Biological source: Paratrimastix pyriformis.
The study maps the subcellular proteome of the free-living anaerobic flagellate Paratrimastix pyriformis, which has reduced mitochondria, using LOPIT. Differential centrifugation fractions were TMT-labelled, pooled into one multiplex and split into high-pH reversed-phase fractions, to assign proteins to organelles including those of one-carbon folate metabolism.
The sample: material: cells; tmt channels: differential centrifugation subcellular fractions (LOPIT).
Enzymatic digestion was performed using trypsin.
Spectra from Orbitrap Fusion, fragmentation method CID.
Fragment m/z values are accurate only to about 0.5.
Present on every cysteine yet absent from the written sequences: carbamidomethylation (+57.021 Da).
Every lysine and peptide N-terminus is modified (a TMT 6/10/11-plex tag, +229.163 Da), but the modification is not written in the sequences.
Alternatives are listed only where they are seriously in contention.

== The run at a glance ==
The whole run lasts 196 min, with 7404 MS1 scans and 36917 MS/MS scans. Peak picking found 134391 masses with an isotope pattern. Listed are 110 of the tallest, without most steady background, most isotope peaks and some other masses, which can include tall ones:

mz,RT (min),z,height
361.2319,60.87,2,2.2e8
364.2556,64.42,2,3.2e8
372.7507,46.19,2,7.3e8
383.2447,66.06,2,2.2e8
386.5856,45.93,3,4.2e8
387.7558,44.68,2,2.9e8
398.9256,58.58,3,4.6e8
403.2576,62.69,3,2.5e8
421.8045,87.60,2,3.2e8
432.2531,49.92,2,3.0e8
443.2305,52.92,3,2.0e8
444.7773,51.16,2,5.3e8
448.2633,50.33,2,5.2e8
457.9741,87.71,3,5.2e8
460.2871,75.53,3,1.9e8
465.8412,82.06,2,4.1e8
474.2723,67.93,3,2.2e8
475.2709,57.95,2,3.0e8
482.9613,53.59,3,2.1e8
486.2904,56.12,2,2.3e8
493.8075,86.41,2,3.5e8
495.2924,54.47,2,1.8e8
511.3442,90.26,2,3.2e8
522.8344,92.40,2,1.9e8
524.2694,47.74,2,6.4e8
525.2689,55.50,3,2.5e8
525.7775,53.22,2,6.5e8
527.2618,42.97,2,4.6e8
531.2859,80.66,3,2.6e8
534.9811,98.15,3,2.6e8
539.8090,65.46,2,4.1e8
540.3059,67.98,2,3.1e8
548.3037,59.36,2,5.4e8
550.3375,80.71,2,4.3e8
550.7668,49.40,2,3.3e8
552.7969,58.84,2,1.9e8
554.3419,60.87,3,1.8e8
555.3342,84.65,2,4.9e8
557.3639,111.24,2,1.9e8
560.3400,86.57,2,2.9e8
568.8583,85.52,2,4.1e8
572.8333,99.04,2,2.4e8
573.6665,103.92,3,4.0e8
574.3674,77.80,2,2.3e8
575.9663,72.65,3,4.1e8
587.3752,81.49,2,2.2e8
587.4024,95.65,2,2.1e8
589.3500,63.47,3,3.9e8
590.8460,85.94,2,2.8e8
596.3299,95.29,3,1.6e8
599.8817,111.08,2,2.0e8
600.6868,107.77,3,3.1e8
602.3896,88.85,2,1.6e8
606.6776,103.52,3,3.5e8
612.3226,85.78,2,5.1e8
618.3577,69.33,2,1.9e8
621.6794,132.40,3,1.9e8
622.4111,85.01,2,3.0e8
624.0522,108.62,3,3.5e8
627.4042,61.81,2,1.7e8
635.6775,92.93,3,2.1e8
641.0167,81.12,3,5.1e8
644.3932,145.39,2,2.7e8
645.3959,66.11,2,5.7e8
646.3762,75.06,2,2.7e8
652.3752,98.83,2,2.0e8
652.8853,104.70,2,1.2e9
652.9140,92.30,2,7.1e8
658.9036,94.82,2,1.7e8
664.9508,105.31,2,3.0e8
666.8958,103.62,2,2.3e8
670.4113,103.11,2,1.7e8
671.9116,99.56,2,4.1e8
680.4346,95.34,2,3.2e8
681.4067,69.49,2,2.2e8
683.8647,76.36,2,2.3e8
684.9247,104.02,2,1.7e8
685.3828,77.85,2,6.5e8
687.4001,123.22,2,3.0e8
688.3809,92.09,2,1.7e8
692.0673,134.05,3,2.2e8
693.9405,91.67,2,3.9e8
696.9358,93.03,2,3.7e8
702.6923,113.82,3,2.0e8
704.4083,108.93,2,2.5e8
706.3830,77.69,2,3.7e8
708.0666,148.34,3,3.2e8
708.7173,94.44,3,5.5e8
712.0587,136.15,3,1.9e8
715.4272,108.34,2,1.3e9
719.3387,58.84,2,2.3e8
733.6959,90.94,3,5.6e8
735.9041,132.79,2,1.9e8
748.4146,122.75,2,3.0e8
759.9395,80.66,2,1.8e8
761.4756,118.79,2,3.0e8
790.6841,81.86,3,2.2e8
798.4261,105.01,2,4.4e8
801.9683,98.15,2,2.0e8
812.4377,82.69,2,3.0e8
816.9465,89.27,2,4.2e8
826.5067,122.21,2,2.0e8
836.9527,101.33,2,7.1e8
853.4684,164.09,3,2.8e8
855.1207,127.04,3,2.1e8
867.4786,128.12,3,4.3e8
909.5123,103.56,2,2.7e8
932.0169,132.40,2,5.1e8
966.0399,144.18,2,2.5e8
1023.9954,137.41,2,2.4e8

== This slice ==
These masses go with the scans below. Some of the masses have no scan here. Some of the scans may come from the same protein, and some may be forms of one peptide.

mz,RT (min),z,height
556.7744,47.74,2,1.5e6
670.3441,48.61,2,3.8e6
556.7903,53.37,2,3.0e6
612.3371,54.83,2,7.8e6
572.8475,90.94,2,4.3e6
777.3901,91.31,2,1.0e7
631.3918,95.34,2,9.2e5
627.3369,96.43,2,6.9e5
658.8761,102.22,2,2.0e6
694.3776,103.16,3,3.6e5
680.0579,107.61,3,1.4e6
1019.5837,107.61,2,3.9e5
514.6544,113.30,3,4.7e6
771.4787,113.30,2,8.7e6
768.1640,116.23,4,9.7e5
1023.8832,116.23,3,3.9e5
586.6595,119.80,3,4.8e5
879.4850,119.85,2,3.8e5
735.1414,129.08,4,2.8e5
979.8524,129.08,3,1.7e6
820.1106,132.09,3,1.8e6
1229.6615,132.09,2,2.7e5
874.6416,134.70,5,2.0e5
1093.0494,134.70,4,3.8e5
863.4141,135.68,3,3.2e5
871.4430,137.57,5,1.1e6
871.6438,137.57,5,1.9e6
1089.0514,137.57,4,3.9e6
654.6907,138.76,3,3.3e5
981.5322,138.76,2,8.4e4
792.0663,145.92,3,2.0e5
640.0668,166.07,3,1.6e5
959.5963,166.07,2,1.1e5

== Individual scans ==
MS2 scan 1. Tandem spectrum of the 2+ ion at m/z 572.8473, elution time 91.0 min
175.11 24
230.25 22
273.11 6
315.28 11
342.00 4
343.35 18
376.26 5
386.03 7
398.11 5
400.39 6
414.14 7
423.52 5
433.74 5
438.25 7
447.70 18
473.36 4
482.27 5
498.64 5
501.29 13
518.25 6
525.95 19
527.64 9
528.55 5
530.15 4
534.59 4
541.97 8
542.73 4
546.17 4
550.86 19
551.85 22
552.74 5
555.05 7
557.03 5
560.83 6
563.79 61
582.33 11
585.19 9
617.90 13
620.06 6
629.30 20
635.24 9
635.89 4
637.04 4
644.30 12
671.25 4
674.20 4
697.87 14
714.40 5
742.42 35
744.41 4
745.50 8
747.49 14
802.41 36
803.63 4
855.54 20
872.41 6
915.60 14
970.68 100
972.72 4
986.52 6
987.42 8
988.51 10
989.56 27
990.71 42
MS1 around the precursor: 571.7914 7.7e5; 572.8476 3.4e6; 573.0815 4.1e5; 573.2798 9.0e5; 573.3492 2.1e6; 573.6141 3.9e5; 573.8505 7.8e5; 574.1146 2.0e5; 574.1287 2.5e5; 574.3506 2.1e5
Rank 1: LGTAGLLDR
ID confidence: 90%
Fragment annotation: 175.11 (y1) | 273.11 (y2-NH3) | 315.28 (a1) | 343.35 (b1) | 400.39 (b2) | 473.36 (a3) | 501.29 (b3) | 563.79 (precursor-H2O++) | 629.30 (b5) | 644.30 (y6) | 714.40 (a6) | 742.42 (b6) | 745.50 (y7) | 802.41 (y8) | 855.54 (b7) | 970.68 (b8)

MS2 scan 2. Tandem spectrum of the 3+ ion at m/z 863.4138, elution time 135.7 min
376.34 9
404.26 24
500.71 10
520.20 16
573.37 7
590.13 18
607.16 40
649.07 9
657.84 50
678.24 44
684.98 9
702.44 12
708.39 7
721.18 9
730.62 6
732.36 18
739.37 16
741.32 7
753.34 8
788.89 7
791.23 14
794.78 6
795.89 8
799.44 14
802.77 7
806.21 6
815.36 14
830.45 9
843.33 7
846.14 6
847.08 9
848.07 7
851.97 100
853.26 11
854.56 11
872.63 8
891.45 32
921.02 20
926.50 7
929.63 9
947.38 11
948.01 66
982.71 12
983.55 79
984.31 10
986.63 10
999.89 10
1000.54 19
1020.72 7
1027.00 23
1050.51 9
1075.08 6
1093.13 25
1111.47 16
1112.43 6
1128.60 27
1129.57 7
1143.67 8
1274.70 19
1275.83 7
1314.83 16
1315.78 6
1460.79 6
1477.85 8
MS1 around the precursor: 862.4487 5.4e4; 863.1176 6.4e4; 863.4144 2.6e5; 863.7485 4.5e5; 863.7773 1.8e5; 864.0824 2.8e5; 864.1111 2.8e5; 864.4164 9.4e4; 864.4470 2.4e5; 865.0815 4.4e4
Rank 1: TLEELNAQWYQDDYWTQR
ID confidence: 99%
Fragment annotation: 404.26 (y3) | 573.37 (b3) | 590.13 (y4) | 649.07 (b9-H2O++) | 657.84 (b9++) | 702.44 (b4) | 739.37 (b10++) | 753.34 (y5) | 815.36 (b5) | 830.45 (y12++) | 851.97 (b12-H2O++) | 929.63 (b6) | 983.55 (y7) | 1000.54 (b7) | 1093.13 (b15++) | 1111.47 (y8) | 1112.43 (y8 iso1) | 1128.60 (b8) | 1143.67 (b16++) | 1274.70 (y9) | 1275.83 (y9 iso1) | 1314.83 (b9) | 1315.78 (b9 iso1) | 1477.85 (b10)

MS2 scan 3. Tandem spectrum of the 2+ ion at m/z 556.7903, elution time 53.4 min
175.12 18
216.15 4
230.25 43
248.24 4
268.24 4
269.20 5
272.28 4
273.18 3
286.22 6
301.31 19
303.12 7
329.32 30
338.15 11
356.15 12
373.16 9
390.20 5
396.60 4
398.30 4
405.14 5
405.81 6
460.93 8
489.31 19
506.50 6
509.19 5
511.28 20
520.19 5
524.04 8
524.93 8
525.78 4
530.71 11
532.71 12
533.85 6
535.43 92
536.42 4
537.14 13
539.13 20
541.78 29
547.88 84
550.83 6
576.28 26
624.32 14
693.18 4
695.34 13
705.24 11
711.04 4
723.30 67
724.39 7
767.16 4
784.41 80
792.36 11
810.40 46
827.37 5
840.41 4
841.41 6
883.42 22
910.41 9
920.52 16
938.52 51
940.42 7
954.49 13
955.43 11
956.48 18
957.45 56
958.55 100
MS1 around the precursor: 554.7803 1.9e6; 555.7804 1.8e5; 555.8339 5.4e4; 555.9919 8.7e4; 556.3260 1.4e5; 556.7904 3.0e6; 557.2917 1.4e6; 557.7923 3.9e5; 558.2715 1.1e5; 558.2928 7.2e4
Rank 1: VCSFSQR
ID confidence: 99%
Fragment annotation: 175.12 (y1) | 269.20 (y4++) | 286.22 (y2-NH3) | 301.31 (a1) | 303.12 (y2) | 329.32 (b1) | 373.16 (y3-NH3) | 390.20 (y3) | 489.31 (b2) | 520.19 (y4-NH3) | 537.14 (y4) | 547.88 (precursor-H2O++) | 576.28 (b3) | 624.32 (y5) | 695.34 (a4) | 723.30 (b4) | 724.39 (b4 iso1) | 784.41 (y6) | 792.36 (b5-H2O) | 810.40 (b5) | 920.52 (b6-H2O) | 938.52 (b6)

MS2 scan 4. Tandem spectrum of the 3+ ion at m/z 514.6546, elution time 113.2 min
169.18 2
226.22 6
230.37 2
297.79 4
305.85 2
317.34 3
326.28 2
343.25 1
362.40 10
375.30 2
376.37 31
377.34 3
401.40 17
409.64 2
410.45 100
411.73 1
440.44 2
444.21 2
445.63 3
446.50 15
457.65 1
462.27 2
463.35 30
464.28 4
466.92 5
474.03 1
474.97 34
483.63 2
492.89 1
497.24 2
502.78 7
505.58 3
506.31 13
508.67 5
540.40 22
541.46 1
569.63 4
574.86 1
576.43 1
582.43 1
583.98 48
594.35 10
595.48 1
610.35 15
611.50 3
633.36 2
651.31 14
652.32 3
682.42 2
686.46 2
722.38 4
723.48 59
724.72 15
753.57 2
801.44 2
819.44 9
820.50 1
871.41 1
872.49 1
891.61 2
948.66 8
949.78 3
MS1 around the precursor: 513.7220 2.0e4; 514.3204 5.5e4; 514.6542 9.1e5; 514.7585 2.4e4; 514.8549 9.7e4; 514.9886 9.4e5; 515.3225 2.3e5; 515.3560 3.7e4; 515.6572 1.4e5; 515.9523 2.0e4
Rank 1: PIAVLPAGMSK
ID confidence: 99%
Fragment annotation: 297.79 (y3++) | 326.28 (y4++) | 362.40 (b5++) | 376.37 (y1) | 377.34 (y1 iso1) | 401.40 (y6-H2O++) | 410.45 (y6++) | 440.44 (b2) | 446.50 (b7++) | 463.35 (y2) | 464.28 (y2 iso1) | 466.92 (y7++) | 474.97 (b8++) | 508.67 (precursor-H2O+++) | 540.40 (b9++) | 583.98 (b10++) | 594.35 (y3) | 595.48 (y3 iso1) | 610.35 (b4) | 611.50 (b4 iso1) | 651.31 (y4) | 652.32 (y4 iso1) | 722.38 (y5) | 723.48 (b5) | 801.44 (y6-H2O) | 819.44 (y6) | 891.61 (b7) | 948.66 (b8) | 949.78 (b8 iso1)

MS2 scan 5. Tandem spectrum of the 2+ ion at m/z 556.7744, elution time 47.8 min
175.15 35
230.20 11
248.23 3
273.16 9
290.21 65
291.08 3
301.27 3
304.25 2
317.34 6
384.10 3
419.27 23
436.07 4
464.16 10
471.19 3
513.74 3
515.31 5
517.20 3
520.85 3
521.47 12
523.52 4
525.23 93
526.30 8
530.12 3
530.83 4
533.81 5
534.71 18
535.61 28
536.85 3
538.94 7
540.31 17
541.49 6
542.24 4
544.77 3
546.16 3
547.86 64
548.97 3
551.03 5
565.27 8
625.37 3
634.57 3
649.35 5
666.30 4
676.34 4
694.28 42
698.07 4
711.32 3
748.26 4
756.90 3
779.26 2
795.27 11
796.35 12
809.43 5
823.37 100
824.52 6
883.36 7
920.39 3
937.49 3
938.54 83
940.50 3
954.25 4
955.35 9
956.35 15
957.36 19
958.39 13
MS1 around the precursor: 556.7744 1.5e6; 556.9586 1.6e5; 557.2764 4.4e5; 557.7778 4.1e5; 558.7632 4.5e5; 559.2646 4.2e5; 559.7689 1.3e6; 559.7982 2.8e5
Rank 1: SFTEEDR
ID confidence: 99%
Fragment annotation: 175.15 (y1) | 273.16 (y2-NH3) | 290.21 (y2) | 317.34 (b1) | 419.27 (y3) | 464.16 (b2) | 530.12 (y4-H2O) | 547.86 (precursor-H2O++) | 565.27 (b3) | 649.35 (y5) | 676.34 (b4-H2O) | 694.28 (b4) | 779.26 (y6-NH3) | 796.35 (y6) | 823.37 (b5) | 824.52 (b5 iso1) | 920.39 (b6-H2O) | 938.54 (b6)

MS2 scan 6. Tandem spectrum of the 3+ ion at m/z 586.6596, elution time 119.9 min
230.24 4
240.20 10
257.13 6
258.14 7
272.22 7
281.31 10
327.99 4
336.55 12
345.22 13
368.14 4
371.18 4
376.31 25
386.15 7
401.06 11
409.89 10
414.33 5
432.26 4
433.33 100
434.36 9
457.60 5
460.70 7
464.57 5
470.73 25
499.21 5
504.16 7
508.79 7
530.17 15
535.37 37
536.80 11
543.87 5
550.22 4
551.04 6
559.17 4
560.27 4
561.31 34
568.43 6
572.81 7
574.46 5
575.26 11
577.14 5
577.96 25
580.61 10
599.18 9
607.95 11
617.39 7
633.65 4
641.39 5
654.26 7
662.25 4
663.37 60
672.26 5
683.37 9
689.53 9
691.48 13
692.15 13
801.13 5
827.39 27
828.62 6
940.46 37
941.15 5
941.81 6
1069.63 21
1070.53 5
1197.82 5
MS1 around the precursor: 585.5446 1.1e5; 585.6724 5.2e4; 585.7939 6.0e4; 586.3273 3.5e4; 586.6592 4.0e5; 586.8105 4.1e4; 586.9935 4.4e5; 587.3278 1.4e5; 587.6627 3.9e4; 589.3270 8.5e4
Rank 1: YFTWIEQQGK
ID confidence: 99%
Fragment annotation: 281.31 (y3++) | 345.22 (y4++) | 376.31 (y1) | 409.89 (y5++) | 433.33 (y2) | 434.36 (y2 iso1) | 470.73 (b5++) | 535.37 (b6++) | 561.31 (y3) | 580.61 (precursor-H2O+++) | 599.18 (b7++) | 641.39 (b3) | 663.37 (b8++) | 683.37 (y9++) | 689.53 (y4) | 692.15 (b9++) | 827.39 (b4) | 940.46 (b5) | 1069.63 (b6) | 1070.53 (b6 iso1)

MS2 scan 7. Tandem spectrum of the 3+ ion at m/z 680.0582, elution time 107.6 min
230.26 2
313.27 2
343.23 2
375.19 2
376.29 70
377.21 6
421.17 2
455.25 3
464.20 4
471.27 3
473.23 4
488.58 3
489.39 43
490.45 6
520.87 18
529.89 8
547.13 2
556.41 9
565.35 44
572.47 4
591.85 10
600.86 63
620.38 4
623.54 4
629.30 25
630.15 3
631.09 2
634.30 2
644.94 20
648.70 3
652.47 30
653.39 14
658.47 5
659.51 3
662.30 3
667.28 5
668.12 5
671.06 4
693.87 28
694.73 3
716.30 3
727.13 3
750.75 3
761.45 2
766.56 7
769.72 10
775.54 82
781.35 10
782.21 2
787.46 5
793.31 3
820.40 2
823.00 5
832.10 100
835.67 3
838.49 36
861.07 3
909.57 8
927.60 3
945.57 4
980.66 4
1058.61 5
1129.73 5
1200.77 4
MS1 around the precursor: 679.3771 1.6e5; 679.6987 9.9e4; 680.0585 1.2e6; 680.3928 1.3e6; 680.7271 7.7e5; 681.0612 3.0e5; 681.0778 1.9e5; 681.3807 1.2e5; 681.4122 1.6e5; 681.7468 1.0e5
Rank 1: LTQGSAGTLAAGEYLK
ID confidence: 99%
Fragment annotation: 343.23 (b1) | 376.29 (y1) | 377.21 (y1 iso1) | 455.25 (y6++) | 489.39 (y2) | 490.45 (y2 iso1) | 520.87 (b9-H2O++) | 529.89 (b9++) | 556.41 (b10-H2O++) | 565.35 (b10++) | 572.47 (b3) | 591.85 (b11-H2O++) | 600.86 (b11++) | 620.38 (b12-H2O++) | 629.30 (b12++ or b4) | 652.47 (y3) | 653.39 (y3 iso1) | 693.87 (b13++) | 775.54 (b14++) | 781.35 (y4) | 782.21 (y4 iso1) | 787.46 (b6) | 823.00 (b15-H2O++) | 832.10 (b15++) | 838.49 (y5) | 909.57 (y6) | 945.57 (b8) | 980.66 (y7) | 1058.61 (b9) | 1129.73 (b10) | 1200.77 (b11)

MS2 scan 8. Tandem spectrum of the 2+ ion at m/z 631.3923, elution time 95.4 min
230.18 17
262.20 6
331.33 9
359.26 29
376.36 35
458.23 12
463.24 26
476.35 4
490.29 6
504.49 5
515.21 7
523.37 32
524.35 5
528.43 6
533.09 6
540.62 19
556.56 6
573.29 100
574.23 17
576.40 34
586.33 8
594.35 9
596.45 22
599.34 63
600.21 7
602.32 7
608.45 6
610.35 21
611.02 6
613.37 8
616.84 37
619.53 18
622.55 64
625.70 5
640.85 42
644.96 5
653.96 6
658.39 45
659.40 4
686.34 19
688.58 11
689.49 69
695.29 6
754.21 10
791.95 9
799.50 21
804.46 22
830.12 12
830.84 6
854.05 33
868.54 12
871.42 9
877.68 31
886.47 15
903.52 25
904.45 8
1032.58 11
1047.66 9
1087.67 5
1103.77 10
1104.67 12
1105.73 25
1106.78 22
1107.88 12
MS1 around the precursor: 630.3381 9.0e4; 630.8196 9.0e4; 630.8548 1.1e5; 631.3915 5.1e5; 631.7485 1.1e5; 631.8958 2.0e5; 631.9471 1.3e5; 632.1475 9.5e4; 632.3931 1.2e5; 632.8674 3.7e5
Rank 1: EVDILSK
ID confidence: 99%
Fragment annotation: 331.33 (a1) | 359.26 (b1 or y1-NH3) | 376.36 (y1) | 458.23 (b2) | 463.24 (y2) | 573.29 (b3) | 574.23 (b3 iso1) | 576.40 (y3) | 622.55 (precursor-H2O++) | 686.34 (b4) | 689.49 (y4) | 799.50 (b5) | 804.46 (y5) | 868.54 (b6-H2O) | 886.47 (b6) | 903.52 (y6) | 904.45 (y6 iso1)

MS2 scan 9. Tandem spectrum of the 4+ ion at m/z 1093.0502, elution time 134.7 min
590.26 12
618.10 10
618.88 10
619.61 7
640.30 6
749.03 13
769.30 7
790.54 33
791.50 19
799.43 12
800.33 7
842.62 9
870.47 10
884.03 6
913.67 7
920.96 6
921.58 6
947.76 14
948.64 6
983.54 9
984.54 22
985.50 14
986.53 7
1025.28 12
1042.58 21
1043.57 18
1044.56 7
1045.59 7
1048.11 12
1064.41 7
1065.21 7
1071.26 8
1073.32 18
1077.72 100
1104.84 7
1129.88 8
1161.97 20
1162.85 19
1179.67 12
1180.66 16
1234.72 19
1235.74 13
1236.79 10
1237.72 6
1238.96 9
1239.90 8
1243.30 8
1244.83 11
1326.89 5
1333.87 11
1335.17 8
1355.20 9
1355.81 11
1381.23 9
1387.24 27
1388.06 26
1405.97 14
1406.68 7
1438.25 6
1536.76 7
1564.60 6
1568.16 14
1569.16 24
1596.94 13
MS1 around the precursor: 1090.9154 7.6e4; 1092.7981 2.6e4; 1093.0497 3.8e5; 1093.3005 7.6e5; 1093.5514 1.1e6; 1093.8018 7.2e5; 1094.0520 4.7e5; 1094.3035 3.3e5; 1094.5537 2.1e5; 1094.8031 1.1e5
Rank 1: LQELEAEHGPYTPAQAEIDYQM[Oxidation]YLVHINTEYTK
ID confidence: 99%
Fragment annotation: 590.26 (b8++) | 618.10 (y8++) | 640.30 (y3) | 749.03 (b11++) | 769.30 (y4) | 790.54 (b12-H2O++) | 799.43 (b12++) | 842.62 (b5) | 870.47 (y5) | 913.67 (b6) | 947.76 (b15++) | 984.54 (y6) | 985.50 (y6 iso1) | 1042.58 (b7) | 1064.41 (y25+++) | 1179.67 (b8) | 1234.72 (y8) | 1235.74 (y8 iso1) | 1238.96 (y18++) | 1243.30 (b20++) | 1333.87 (y9 or b10) | 1568.16 (b25++)

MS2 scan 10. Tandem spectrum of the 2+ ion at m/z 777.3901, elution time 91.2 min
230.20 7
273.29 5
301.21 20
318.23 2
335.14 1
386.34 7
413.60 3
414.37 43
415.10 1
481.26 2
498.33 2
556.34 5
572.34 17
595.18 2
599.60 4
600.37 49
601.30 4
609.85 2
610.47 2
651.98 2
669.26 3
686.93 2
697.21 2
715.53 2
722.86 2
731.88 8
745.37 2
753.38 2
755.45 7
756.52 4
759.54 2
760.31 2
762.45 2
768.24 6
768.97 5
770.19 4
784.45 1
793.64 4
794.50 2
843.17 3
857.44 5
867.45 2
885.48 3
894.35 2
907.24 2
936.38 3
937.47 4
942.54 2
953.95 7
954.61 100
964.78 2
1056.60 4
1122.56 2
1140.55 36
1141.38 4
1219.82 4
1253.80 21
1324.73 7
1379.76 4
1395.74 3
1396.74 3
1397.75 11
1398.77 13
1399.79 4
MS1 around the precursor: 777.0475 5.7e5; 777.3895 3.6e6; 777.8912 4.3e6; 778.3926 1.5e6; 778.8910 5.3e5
Rank 1: ALWPSTGNYCR
ID confidence: 99%
Fragment annotation: 273.29 (a1) | 301.21 (b1) | 386.34 (a2) | 414.37 (b2) | 572.34 (a3) | 600.37 (b3) | 601.30 (b3 iso1) | 669.26 (y5) | 857.44 (y7) | 885.48 (b6) | 936.38 (y8-H2O) | 937.47 (y8-NH3) | 954.61 (y8) | 1056.60 (b8) | 1140.55 (y9) | 1141.38 (y9 iso1) | 1219.82 (b9) | 1253.80 (y10) | 1379.76 (b10)

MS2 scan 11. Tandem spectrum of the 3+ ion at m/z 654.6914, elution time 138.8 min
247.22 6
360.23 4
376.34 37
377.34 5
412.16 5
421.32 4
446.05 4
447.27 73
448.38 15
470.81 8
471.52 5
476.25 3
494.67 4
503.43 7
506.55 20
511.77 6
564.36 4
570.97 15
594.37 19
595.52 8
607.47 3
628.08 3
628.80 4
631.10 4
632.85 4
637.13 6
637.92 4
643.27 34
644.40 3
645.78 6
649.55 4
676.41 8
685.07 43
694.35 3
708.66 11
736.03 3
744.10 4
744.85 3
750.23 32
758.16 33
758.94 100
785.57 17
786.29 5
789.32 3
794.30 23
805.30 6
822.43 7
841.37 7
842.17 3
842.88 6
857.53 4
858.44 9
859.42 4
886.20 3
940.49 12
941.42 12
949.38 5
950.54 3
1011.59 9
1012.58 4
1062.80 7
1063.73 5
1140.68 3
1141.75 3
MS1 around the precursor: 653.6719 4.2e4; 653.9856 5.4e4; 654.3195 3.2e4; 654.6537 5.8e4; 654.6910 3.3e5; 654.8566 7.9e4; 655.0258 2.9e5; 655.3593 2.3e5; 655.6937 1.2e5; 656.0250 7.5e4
Rank 1: VFMSFVAENNFAK
ID confidence: 99%
Fragment annotation: 376.34 (y1) | 377.34 (y1 iso1) | 447.27 (y2) | 448.38 (y2 iso1) | 470.81 (b6++) | 506.55 (b7++) | 511.77 (y7++) | 570.97 (b8++) | 594.37 (y3) | 595.52 (y3 iso1) | 607.47 (b3) | 685.07 (b10++) | 694.35 (b4) | 744.10 (y11++) | 758.16 (b11++) | 794.30 (b12++) | 822.43 (y5) | 841.37 (b5) | 842.17 (b5 iso1) | 940.49 (b6) | 1011.59 (b7) | 1012.58 (b7 iso1) | 1140.68 (b8)

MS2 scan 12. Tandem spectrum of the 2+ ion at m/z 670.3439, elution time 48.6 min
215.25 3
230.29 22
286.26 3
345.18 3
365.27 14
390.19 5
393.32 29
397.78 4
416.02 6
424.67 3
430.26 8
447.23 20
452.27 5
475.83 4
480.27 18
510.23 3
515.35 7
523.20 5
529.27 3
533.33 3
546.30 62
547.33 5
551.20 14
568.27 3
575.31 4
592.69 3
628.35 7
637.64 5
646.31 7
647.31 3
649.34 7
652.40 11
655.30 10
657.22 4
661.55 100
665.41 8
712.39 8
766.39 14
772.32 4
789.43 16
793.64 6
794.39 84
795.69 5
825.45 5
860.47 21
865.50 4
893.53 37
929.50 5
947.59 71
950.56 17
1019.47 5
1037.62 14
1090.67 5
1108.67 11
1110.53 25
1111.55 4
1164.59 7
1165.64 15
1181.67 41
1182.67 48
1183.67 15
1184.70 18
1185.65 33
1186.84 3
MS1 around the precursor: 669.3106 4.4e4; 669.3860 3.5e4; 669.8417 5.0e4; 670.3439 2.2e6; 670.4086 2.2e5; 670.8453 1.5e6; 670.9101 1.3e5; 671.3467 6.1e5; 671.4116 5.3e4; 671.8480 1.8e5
Rank 1: YSANEVGSAGR
ID confidence: 99%
Fragment annotation: 286.26 (y3-NH3) | 365.27 (a1) | 390.19 (y4) | 393.32 (b1) | 430.26 (y5-NH3) | 447.23 (y5) | 452.27 (a2) | 480.27 (b2) | 529.27 (y6-NH3) | 533.33 (b3-H2O) | 546.30 (y6) | 547.33 (y6 iso1) | 551.20 (b3) | 661.55 (precursor-H2O++) | 665.41 (b4) | 766.39 (a5) | 772.32 (y8-NH3) | 789.43 (y8) | 794.39 (b5) | 860.47 (y9) | 865.50 (a6) | 893.53 (b6) | 929.50 (y10-H2O) | 947.59 (y10) | 950.56 (b7) | 1019.47 (b8-H2O) | 1037.62 (b8) | 1090.67 (b9-H2O) | 1108.67 (b9) | 1165.64 (b10)

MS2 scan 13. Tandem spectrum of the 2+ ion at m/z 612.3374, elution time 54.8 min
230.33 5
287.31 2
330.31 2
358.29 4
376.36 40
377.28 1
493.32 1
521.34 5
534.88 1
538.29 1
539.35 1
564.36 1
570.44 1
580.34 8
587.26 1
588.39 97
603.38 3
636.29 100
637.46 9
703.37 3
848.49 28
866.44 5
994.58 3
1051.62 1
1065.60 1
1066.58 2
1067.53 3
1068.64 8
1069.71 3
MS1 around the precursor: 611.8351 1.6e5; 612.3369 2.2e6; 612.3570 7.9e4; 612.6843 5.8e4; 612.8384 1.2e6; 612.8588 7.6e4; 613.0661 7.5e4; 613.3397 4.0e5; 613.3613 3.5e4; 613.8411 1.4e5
Rank 1: GAYDPDK
ID confidence: 99%
Fragment annotation: 330.31 (a2) | 376.36 (y1) | 377.28 (y1 iso1) | 493.32 (a3) | 521.34 (b3) | 588.39 (y3) | 603.38 (precursor-H2O++) | 636.29 (b4) | 637.46 (b4 iso1) | 703.37 (y4) | 848.49 (b6 or y5-H2O) | 866.44 (y5)

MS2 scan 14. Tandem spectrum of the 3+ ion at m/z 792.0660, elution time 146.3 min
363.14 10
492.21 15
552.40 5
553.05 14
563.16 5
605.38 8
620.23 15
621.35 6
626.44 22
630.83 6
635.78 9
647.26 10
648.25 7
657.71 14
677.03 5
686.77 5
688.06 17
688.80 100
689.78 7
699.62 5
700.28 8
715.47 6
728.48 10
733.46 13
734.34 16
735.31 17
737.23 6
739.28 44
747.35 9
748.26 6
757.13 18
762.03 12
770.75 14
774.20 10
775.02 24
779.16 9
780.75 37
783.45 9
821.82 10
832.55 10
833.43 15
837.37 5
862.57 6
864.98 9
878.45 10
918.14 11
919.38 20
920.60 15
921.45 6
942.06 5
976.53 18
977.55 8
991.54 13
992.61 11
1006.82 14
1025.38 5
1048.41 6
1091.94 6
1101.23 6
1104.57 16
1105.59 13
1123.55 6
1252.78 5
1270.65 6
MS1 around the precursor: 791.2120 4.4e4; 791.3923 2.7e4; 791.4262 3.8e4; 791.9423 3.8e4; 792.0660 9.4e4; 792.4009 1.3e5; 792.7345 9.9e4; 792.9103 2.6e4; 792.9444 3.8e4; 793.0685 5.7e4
Rank 1: VYAIADEIFM[Oxidation]GGEIQETSR
ID confidence: 99%
Fragment annotation: 363.14 (y3) | 492.21 (y4) | 563.16 (b3) | 620.23 (y5) | 621.35 (y5 iso1) | 626.44 (b9++) | 635.78 (y11++) | 700.28 (b10++) | 728.48 (b11++) | 733.46 (y6) | 747.35 (b5) | 757.13 (b12++ or y13++) | 919.38 (y8) | 976.53 (y9) | 977.55 (y9 iso1) | 991.54 (b7) | 1104.57 (b8) | 1105.59 (b8 iso1) | 1123.55 (y10) | 1270.65 (y11)

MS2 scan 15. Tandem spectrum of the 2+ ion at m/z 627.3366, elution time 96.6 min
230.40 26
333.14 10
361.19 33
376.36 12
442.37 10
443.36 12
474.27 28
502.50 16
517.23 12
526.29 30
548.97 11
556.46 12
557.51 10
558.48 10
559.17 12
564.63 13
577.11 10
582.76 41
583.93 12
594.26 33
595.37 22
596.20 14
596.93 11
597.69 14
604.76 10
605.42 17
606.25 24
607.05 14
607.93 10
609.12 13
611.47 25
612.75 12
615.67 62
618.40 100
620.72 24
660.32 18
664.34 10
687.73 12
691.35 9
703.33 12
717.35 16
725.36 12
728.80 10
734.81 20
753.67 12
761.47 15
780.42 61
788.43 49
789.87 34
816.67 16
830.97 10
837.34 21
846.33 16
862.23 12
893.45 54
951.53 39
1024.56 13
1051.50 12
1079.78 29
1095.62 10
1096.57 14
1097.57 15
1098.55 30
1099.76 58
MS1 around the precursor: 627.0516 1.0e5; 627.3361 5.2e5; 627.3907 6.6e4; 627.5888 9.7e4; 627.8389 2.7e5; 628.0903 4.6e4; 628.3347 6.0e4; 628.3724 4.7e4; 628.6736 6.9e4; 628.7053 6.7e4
Rank 1: MLWGAYQR
ID confidence: 99%
Fragment annotation: 333.14 (a1) | 361.19 (b1) | 474.27 (b2) | 594.26 (y5) | 618.40 (precursor-H2O++) | 660.32 (b3) | 717.35 (b4) | 780.42 (y6) | 788.43 (b5) | 893.45 (y7) | 951.53 (b6)

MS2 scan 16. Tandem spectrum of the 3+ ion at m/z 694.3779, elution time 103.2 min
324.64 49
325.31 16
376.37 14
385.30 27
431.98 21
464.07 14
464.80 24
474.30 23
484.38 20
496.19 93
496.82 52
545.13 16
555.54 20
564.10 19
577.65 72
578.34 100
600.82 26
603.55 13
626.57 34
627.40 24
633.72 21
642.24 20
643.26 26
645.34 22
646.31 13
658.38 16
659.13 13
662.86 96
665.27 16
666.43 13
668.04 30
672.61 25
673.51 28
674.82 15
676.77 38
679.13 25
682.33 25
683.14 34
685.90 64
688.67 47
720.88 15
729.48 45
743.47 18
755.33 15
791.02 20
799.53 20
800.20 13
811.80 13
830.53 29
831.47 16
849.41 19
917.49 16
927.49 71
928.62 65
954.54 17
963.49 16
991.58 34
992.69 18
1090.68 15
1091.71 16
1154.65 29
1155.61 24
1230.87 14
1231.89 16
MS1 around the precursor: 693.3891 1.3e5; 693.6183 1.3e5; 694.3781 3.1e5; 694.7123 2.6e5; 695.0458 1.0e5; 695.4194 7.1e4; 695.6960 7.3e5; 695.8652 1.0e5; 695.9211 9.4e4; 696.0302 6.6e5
Rank 1: RFDLTEYPTSSAVPLR
ID confidence: 99%
Fragment annotation: 324.64 (b3++) | 385.30 (y3) | 431.98 (b5++) | 484.38 (y4) | 496.19 (b6++) | 555.54 (y5) | 626.57 (b8++) | 668.04 (b9-H2O++) | 676.77 (b9++) | 688.67 (precursor-H2O+++) | 729.48 (y7) | 743.47 (b4-H2O) | 799.53 (b12++) | 830.53 (y8) | 831.47 (y8 iso1) | 927.49 (y9) | 991.58 (b6) | 992.69 (b6 iso1) | 1090.68 (y10) | 1154.65 (b7) | 1155.61 (b7 iso1)

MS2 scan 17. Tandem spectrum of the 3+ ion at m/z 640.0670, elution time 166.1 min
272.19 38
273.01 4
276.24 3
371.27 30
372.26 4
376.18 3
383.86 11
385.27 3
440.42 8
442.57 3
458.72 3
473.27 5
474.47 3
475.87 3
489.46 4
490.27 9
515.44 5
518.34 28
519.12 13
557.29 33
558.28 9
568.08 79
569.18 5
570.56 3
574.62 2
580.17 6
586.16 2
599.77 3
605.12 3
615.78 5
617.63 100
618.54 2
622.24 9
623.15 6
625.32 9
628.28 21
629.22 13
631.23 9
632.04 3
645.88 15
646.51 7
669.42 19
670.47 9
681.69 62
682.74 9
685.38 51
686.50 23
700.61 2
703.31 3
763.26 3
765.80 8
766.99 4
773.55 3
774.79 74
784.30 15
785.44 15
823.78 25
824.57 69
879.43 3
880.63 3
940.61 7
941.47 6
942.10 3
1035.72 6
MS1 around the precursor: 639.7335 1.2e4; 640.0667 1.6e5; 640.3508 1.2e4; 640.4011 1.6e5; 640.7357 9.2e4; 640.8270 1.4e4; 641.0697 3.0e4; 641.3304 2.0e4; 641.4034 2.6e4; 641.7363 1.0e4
Rank 1: LVAGVPLVGVVGAWVPR
ID confidence: 99%
Fragment annotation: 272.19 (y2) | 371.27 (y3) | 372.26 (y3 iso1) | 383.86 (b6++ or y7-H2O++) | 490.27 (b8++) | 518.34 (b9++) | 557.29 (y4) | 558.28 (y4 iso1) | 568.08 (b10++) | 617.63 (b11++) | 625.32 (y12++) | 628.28 (y5) | 645.88 (b12++) | 669.42 (b5) | 670.47 (b5 iso1) | 681.69 (b13++) | 685.38 (y6) | 686.50 (y6 iso1) | 703.31 (y14++) | 774.79 (b14++) | 784.30 (y7) | 940.61 (y9) | 1035.72 (b9)

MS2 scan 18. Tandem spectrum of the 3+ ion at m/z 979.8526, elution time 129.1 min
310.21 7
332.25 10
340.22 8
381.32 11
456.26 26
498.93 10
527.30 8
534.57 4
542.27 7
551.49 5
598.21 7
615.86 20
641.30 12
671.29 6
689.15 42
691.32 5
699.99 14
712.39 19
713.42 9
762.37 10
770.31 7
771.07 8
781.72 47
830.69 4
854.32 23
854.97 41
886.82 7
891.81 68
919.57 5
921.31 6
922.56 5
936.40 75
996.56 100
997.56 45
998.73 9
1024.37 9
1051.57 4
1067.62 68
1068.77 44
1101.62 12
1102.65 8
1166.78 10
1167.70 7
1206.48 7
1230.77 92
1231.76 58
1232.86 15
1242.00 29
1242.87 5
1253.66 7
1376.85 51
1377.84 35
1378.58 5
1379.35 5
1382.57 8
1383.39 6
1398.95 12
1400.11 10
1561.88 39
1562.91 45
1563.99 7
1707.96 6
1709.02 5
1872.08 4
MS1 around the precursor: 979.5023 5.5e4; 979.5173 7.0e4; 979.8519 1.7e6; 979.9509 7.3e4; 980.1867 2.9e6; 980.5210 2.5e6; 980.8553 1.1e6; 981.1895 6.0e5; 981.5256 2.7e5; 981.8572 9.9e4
Rank 1: TTTTGAEPLEPAYPLVAPDADAAPAIR
ID confidence: 99%
Fragment annotation: 456.26 (y4) | 498.93 (y10++) | 527.30 (y5) | 534.57 (y11++) | 551.49 (b9++) | 615.86 (b10++) | 689.15 (y14++) | 691.32 (b5) | 699.99 (b12++) | 762.37 (b6) | 770.31 (y15++) | 781.72 (b13++) | 854.32 (y17++) | 886.82 (b15++) | 891.81 (b7) | 936.40 (b16++) | 996.56 (y10) | 997.56 (y10 iso1) | 1024.37 (y20++) | 1067.62 (y11) | 1068.77 (y11 iso1) | 1101.62 (b9) | 1102.65 (b9 iso1) | 1166.78 (y12) | 1167.70 (y12 iso1) | 1206.48 (b22++) | 1230.77 (b10) | 1231.76 (b10 iso1) | 1242.00 (b23++) | 1253.66 (y25++) | 1376.85 (y14) | 1377.84 (y14 iso1) | 1382.57 (b26++) | 1398.95 (b12) | 1400.11 (b12 iso1) | 1561.88 (b13) | 1562.91 (b13 iso1) | 1707.96 (y17) | 1709.02 (y17 iso1)

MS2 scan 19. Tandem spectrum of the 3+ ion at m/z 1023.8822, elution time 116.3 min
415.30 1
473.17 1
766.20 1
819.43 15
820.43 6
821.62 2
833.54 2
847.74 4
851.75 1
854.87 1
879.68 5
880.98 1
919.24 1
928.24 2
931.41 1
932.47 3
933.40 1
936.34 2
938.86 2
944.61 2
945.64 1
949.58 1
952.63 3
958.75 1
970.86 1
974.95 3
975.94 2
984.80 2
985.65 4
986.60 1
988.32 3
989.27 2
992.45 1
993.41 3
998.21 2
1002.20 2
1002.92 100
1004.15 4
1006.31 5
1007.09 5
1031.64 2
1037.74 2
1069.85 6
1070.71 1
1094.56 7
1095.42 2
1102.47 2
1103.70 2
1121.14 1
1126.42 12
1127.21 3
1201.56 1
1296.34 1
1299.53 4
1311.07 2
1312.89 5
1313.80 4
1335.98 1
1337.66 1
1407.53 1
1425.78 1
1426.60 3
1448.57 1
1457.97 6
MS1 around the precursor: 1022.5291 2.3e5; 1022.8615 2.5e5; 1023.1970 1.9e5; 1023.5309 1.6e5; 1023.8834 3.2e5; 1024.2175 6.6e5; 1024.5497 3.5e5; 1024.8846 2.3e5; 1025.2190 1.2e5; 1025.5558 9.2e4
Rank 1: GGAFNSCLM[Oxidation]GCKPIAVLPAGMSK
ID confidence: 90%
Fragment annotation: 819.43 (y6) | 820.43 (y6 iso1) | 879.68 (b12++) | 928.24 (b13++) | 932.47 (y7) | 933.40 (y7 iso1) | 1069.85 (b16++) | 1102.47 (y9) | 1126.42 (b17++) | 1312.89 (y11) | 1313.80 (y11 iso1)

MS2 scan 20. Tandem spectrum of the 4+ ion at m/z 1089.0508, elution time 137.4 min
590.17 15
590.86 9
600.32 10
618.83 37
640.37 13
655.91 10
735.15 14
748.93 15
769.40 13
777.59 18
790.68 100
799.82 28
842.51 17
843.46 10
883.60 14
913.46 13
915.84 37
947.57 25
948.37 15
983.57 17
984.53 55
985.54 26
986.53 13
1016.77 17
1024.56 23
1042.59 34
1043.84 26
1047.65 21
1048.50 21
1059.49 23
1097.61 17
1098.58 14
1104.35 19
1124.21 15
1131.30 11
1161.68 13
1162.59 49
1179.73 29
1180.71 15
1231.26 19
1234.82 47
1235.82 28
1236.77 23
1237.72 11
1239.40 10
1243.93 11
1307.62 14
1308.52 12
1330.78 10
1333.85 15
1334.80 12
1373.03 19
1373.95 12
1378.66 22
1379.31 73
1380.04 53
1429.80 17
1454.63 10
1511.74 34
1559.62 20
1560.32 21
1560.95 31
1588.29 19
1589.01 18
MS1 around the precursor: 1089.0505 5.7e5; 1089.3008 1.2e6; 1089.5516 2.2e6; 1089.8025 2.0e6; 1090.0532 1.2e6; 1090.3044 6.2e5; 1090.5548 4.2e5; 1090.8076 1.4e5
Relative to scan 9, this peptide measures about 16.00 Da lighter. Recurring here: that scan's b7, b8, b11++, b12++, y3, y4, y6 and y8. Shifted by that mass, divided by the ion's charge: scan 9's b25++ to 1560.32.
Rank 1: LQELEAEHGPYTPAQAEIDYQMYLVHINTEYTK
ID confidence: 99%
Fragment annotation: 600.32 (b3) | 618.83 (b9++) | 640.37 (y3) | 748.93 (b11++) | 769.40 (y4) | 799.82 (b12++) | 842.51 (b5) | 843.46 (b5 iso1) | 883.60 (b14++) | 913.46 (b6) | 947.57 (b15++ or y22-H2O+++) | 984.53 (y6) | 985.54 (y6 iso1) | 1016.77 (y14++) | 1024.56 (b7-H2O) | 1042.59 (b7) | 1047.65 (b17++) | 1097.61 (y7) | 1098.58 (y7 iso1) | 1104.35 (b18++) | 1124.21 (b27+++) | 1161.68 (b19++ or b8-H2O) | 1179.73 (b8) | 1180.71 (b8 iso1) | 1234.82 (y8) | 1235.82 (y8 iso1) | 1307.62 (b21++) | 1333.85 (y9 or b10) | 1373.03 (b22++) | 1378.66 (y21++) | 1454.63 (b23++) | 1559.62 (y24++) | 1560.32 (b25++)

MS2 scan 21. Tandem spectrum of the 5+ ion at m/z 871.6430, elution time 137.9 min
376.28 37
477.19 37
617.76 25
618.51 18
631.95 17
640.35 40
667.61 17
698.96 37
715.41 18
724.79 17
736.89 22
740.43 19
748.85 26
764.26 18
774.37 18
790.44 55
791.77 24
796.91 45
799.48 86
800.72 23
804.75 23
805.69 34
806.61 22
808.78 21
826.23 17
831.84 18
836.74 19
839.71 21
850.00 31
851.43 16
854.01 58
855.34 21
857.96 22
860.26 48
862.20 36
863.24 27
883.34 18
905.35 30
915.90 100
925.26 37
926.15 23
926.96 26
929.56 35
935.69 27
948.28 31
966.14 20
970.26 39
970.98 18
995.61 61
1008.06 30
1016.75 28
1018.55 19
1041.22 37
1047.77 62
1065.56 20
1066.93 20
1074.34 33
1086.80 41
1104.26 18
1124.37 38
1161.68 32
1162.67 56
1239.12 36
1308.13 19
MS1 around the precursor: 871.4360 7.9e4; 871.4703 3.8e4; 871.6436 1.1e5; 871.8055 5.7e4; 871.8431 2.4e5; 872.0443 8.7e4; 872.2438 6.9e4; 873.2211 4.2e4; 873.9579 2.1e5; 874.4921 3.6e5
Rank 1: LQELEAEHGPYTPAQAEIDYQMYLVHINTEYTK selected as M+1
ID confidence: 90%
Fragment annotation: 376.28 (y1) | 477.19 (y2) | 617.76 (y8++) | 640.35 (y3) | 667.61 (b10++ or y9++) | 748.85 (b11++) | 799.48 (b12++) | 805.69 (y11++) | 883.34 (b14++) | 1016.75 (y14++) | 1047.77 (b17++) | 1104.26 (b18++) | 1161.68 (b19++)

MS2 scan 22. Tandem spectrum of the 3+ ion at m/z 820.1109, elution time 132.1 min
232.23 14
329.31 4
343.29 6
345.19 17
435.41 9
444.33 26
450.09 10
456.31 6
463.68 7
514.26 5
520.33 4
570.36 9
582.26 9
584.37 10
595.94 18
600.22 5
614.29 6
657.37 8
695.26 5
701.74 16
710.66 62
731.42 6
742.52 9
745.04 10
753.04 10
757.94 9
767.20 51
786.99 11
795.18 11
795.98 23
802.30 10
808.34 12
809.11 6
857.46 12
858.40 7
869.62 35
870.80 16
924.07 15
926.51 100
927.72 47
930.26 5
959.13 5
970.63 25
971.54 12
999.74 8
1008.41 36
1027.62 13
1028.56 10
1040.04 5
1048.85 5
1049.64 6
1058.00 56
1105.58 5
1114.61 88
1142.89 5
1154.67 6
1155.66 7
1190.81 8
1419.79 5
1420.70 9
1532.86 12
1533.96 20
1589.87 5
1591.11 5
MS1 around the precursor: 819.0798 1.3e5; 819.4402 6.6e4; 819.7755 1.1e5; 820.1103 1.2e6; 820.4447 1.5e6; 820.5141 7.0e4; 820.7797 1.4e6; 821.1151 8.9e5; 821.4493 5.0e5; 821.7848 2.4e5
Rank 1: VLQTADLGYNDIGPDGGVVIGR
ID confidence: 99%
Fragment annotation: 232.23 (y2) | 329.31 (b1) | 345.19 (y3) | 435.41 (y9++) | 444.33 (y4) | 520.33 (y11++) | 570.36 (b3) | 595.94 (b9++) | 657.37 (y7) | 710.66 (b11++) | 742.52 (b5) | 745.04 (y15++) | 757.94 (b12-H2O++) | 767.20 (b12++) | 857.46 (b6) | 858.40 (b6 iso1) | 869.62 (y9) | 870.80 (y9 iso1) | 926.51 (y10) | 930.26 (b16++) | 970.63 (b7) | 971.54 (b7 iso1) | 1008.41 (b18++) | 1027.62 (b8) | 1028.56 (b8 iso1) | 1058.00 (b19++) | 1142.89 (b21++) | 1154.67 (y12) | 1190.81 (b9) | 1419.79 (b11) | 1532.86 (b12) | 1589.87 (b13)

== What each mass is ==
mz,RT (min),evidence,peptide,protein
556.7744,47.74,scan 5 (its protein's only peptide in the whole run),SFTEEDR,PPM-type phosphatase domain-containing protein (A0ABQ8UMV2) (rests on one peptide)
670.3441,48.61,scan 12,YSANEVGSAGR,Trehalase (A0ABQ8UFV5)
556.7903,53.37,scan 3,VCSFSQR,N-alpha-acetyltransferase 25 (A0ABQ8UIZ6)
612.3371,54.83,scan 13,GAYDPDK,Trehalase (A0ABQ8UFV5)
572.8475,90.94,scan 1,LGTAGLLDR,N-alpha-acetyltransferase 25 (A0ABQ8UIZ6)
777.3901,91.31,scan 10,ALWPSTGNYCR,Trehalase (A0ABQ8UFV5)
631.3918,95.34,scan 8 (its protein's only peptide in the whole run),EVDILSK,Serine/threonine-protein kinase mph1 (A0ABQ8UEB5) (rests on one peptide)
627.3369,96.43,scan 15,MLWGAYQR,N-alpha-acetyltransferase 25 (A0ABQ8UIZ6)
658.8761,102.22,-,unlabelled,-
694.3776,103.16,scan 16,RFDLTEYPTSSAVPLR,Trehalase (A0ABQ8UFV5)
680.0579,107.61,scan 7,LTQGSAGTLAAGEYLK,Trehalase (A0ABQ8UFV5)
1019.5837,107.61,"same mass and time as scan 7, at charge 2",LTQGSAGTLAAGEYLK,Trehalase (A0ABQ8UFV5)
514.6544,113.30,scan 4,PIAVLPAGMSK,Trehalase (A0ABQ8UFV5)
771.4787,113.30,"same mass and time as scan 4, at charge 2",PIAVLPAGMSK,Trehalase (A0ABQ8UFV5)
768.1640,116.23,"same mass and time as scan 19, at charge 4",GGAFNSCLM[Oxidation]GCKPIAVLPAGMSK,Trehalase (A0ABQ8UFV5)
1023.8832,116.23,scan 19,GGAFNSCLM[Oxidation]GCKPIAVLPAGMSK,Trehalase (A0ABQ8UFV5)
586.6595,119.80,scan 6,YFTWIEQQGK,Trehalase (A0ABQ8UFV5)
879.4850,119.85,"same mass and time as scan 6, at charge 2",YFTWIEQQGK,Trehalase (A0ABQ8UFV5)
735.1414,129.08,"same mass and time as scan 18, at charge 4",TTTTGAEPLEPAYPLVAPDADAAPAIR,N-alpha-acetyltransferase 25 (A0ABQ8UIZ6)
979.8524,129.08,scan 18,TTTTGAEPLEPAYPLVAPDADAAPAIR,N-alpha-acetyltransferase 25 (A0ABQ8UIZ6)
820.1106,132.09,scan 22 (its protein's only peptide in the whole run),VLQTADLGYNDIGPDGGVVIGR,Uncharacterized protein (A0ABQ8UU90) (rests on one peptide)
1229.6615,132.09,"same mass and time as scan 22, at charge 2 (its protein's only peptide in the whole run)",VLQTADLGYNDIGPDGGVVIGR,Uncharacterized protein (A0ABQ8UU90) (rests on one peptide)
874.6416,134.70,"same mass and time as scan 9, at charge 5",LQELEAEHGPYTPAQAEIDYQM[Oxidation]YLVHINTEYTK,Trehalase (A0ABQ8UFV5)
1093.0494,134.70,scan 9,LQELEAEHGPYTPAQAEIDYQM[Oxidation]YLVHINTEYTK,Trehalase (A0ABQ8UFV5)
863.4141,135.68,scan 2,TLEELNAQWYQDDYWTQR,Trehalase (A0ABQ8UFV5)
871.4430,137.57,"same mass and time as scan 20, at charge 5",LQELEAEHGPYTPAQAEIDYQMYLVHINTEYTK,Trehalase (A0ABQ8UFV5)
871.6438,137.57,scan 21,LQELEAEHGPYTPAQAEIDYQMYLVHINTEYTK selected as M+1,Trehalase (A0ABQ8UFV5)
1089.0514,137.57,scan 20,LQELEAEHGPYTPAQAEIDYQMYLVHINTEYTK,Trehalase (A0ABQ8UFV5)
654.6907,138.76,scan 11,VFMSFVAENNFAK,N-alpha-acetyltransferase 25 (A0ABQ8UIZ6)
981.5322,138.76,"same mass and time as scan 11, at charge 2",VFMSFVAENNFAK,N-alpha-acetyltransferase 25 (A0ABQ8UIZ6)
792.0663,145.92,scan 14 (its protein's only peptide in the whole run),VYAIADEIFM[Oxidation]GGEIQETSR,AP complex subunit sigma (A0ABQ8UED3) (rests on one peptide)
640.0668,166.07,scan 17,LVAGVPLVGVVGAWVPR,N-alpha-acetyltransferase 25 (A0ABQ8UIZ6)
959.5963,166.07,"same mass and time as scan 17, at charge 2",LVAGVPLVGVVGAWVPR,N-alpha-acetyltransferase 25 (A0ABQ8UIZ6)

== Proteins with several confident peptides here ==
- Scans 1, 3, 11, 15, 17 and 18: 6 peptides of N-alpha-acetyltransferase 25 (PAPYR_5013, A0ABQ8UIZ6). These scans cover residues 114-126, 288-314, 364-372, 661-668, 960-966 and 1021-1037 of its 1157 residues.
- Scans 2, 4, 6, 7, 9, 10, 12, 13, 16, 19, 20 and 21: 10 peptides of Trehalase (PAPYR_6111, A0ABQ8UFV5). These scans cover residues 193-208, 523-533, 696-702, 705-738, 821-836, 966-998 and 1013-1040 of its 1071 residues.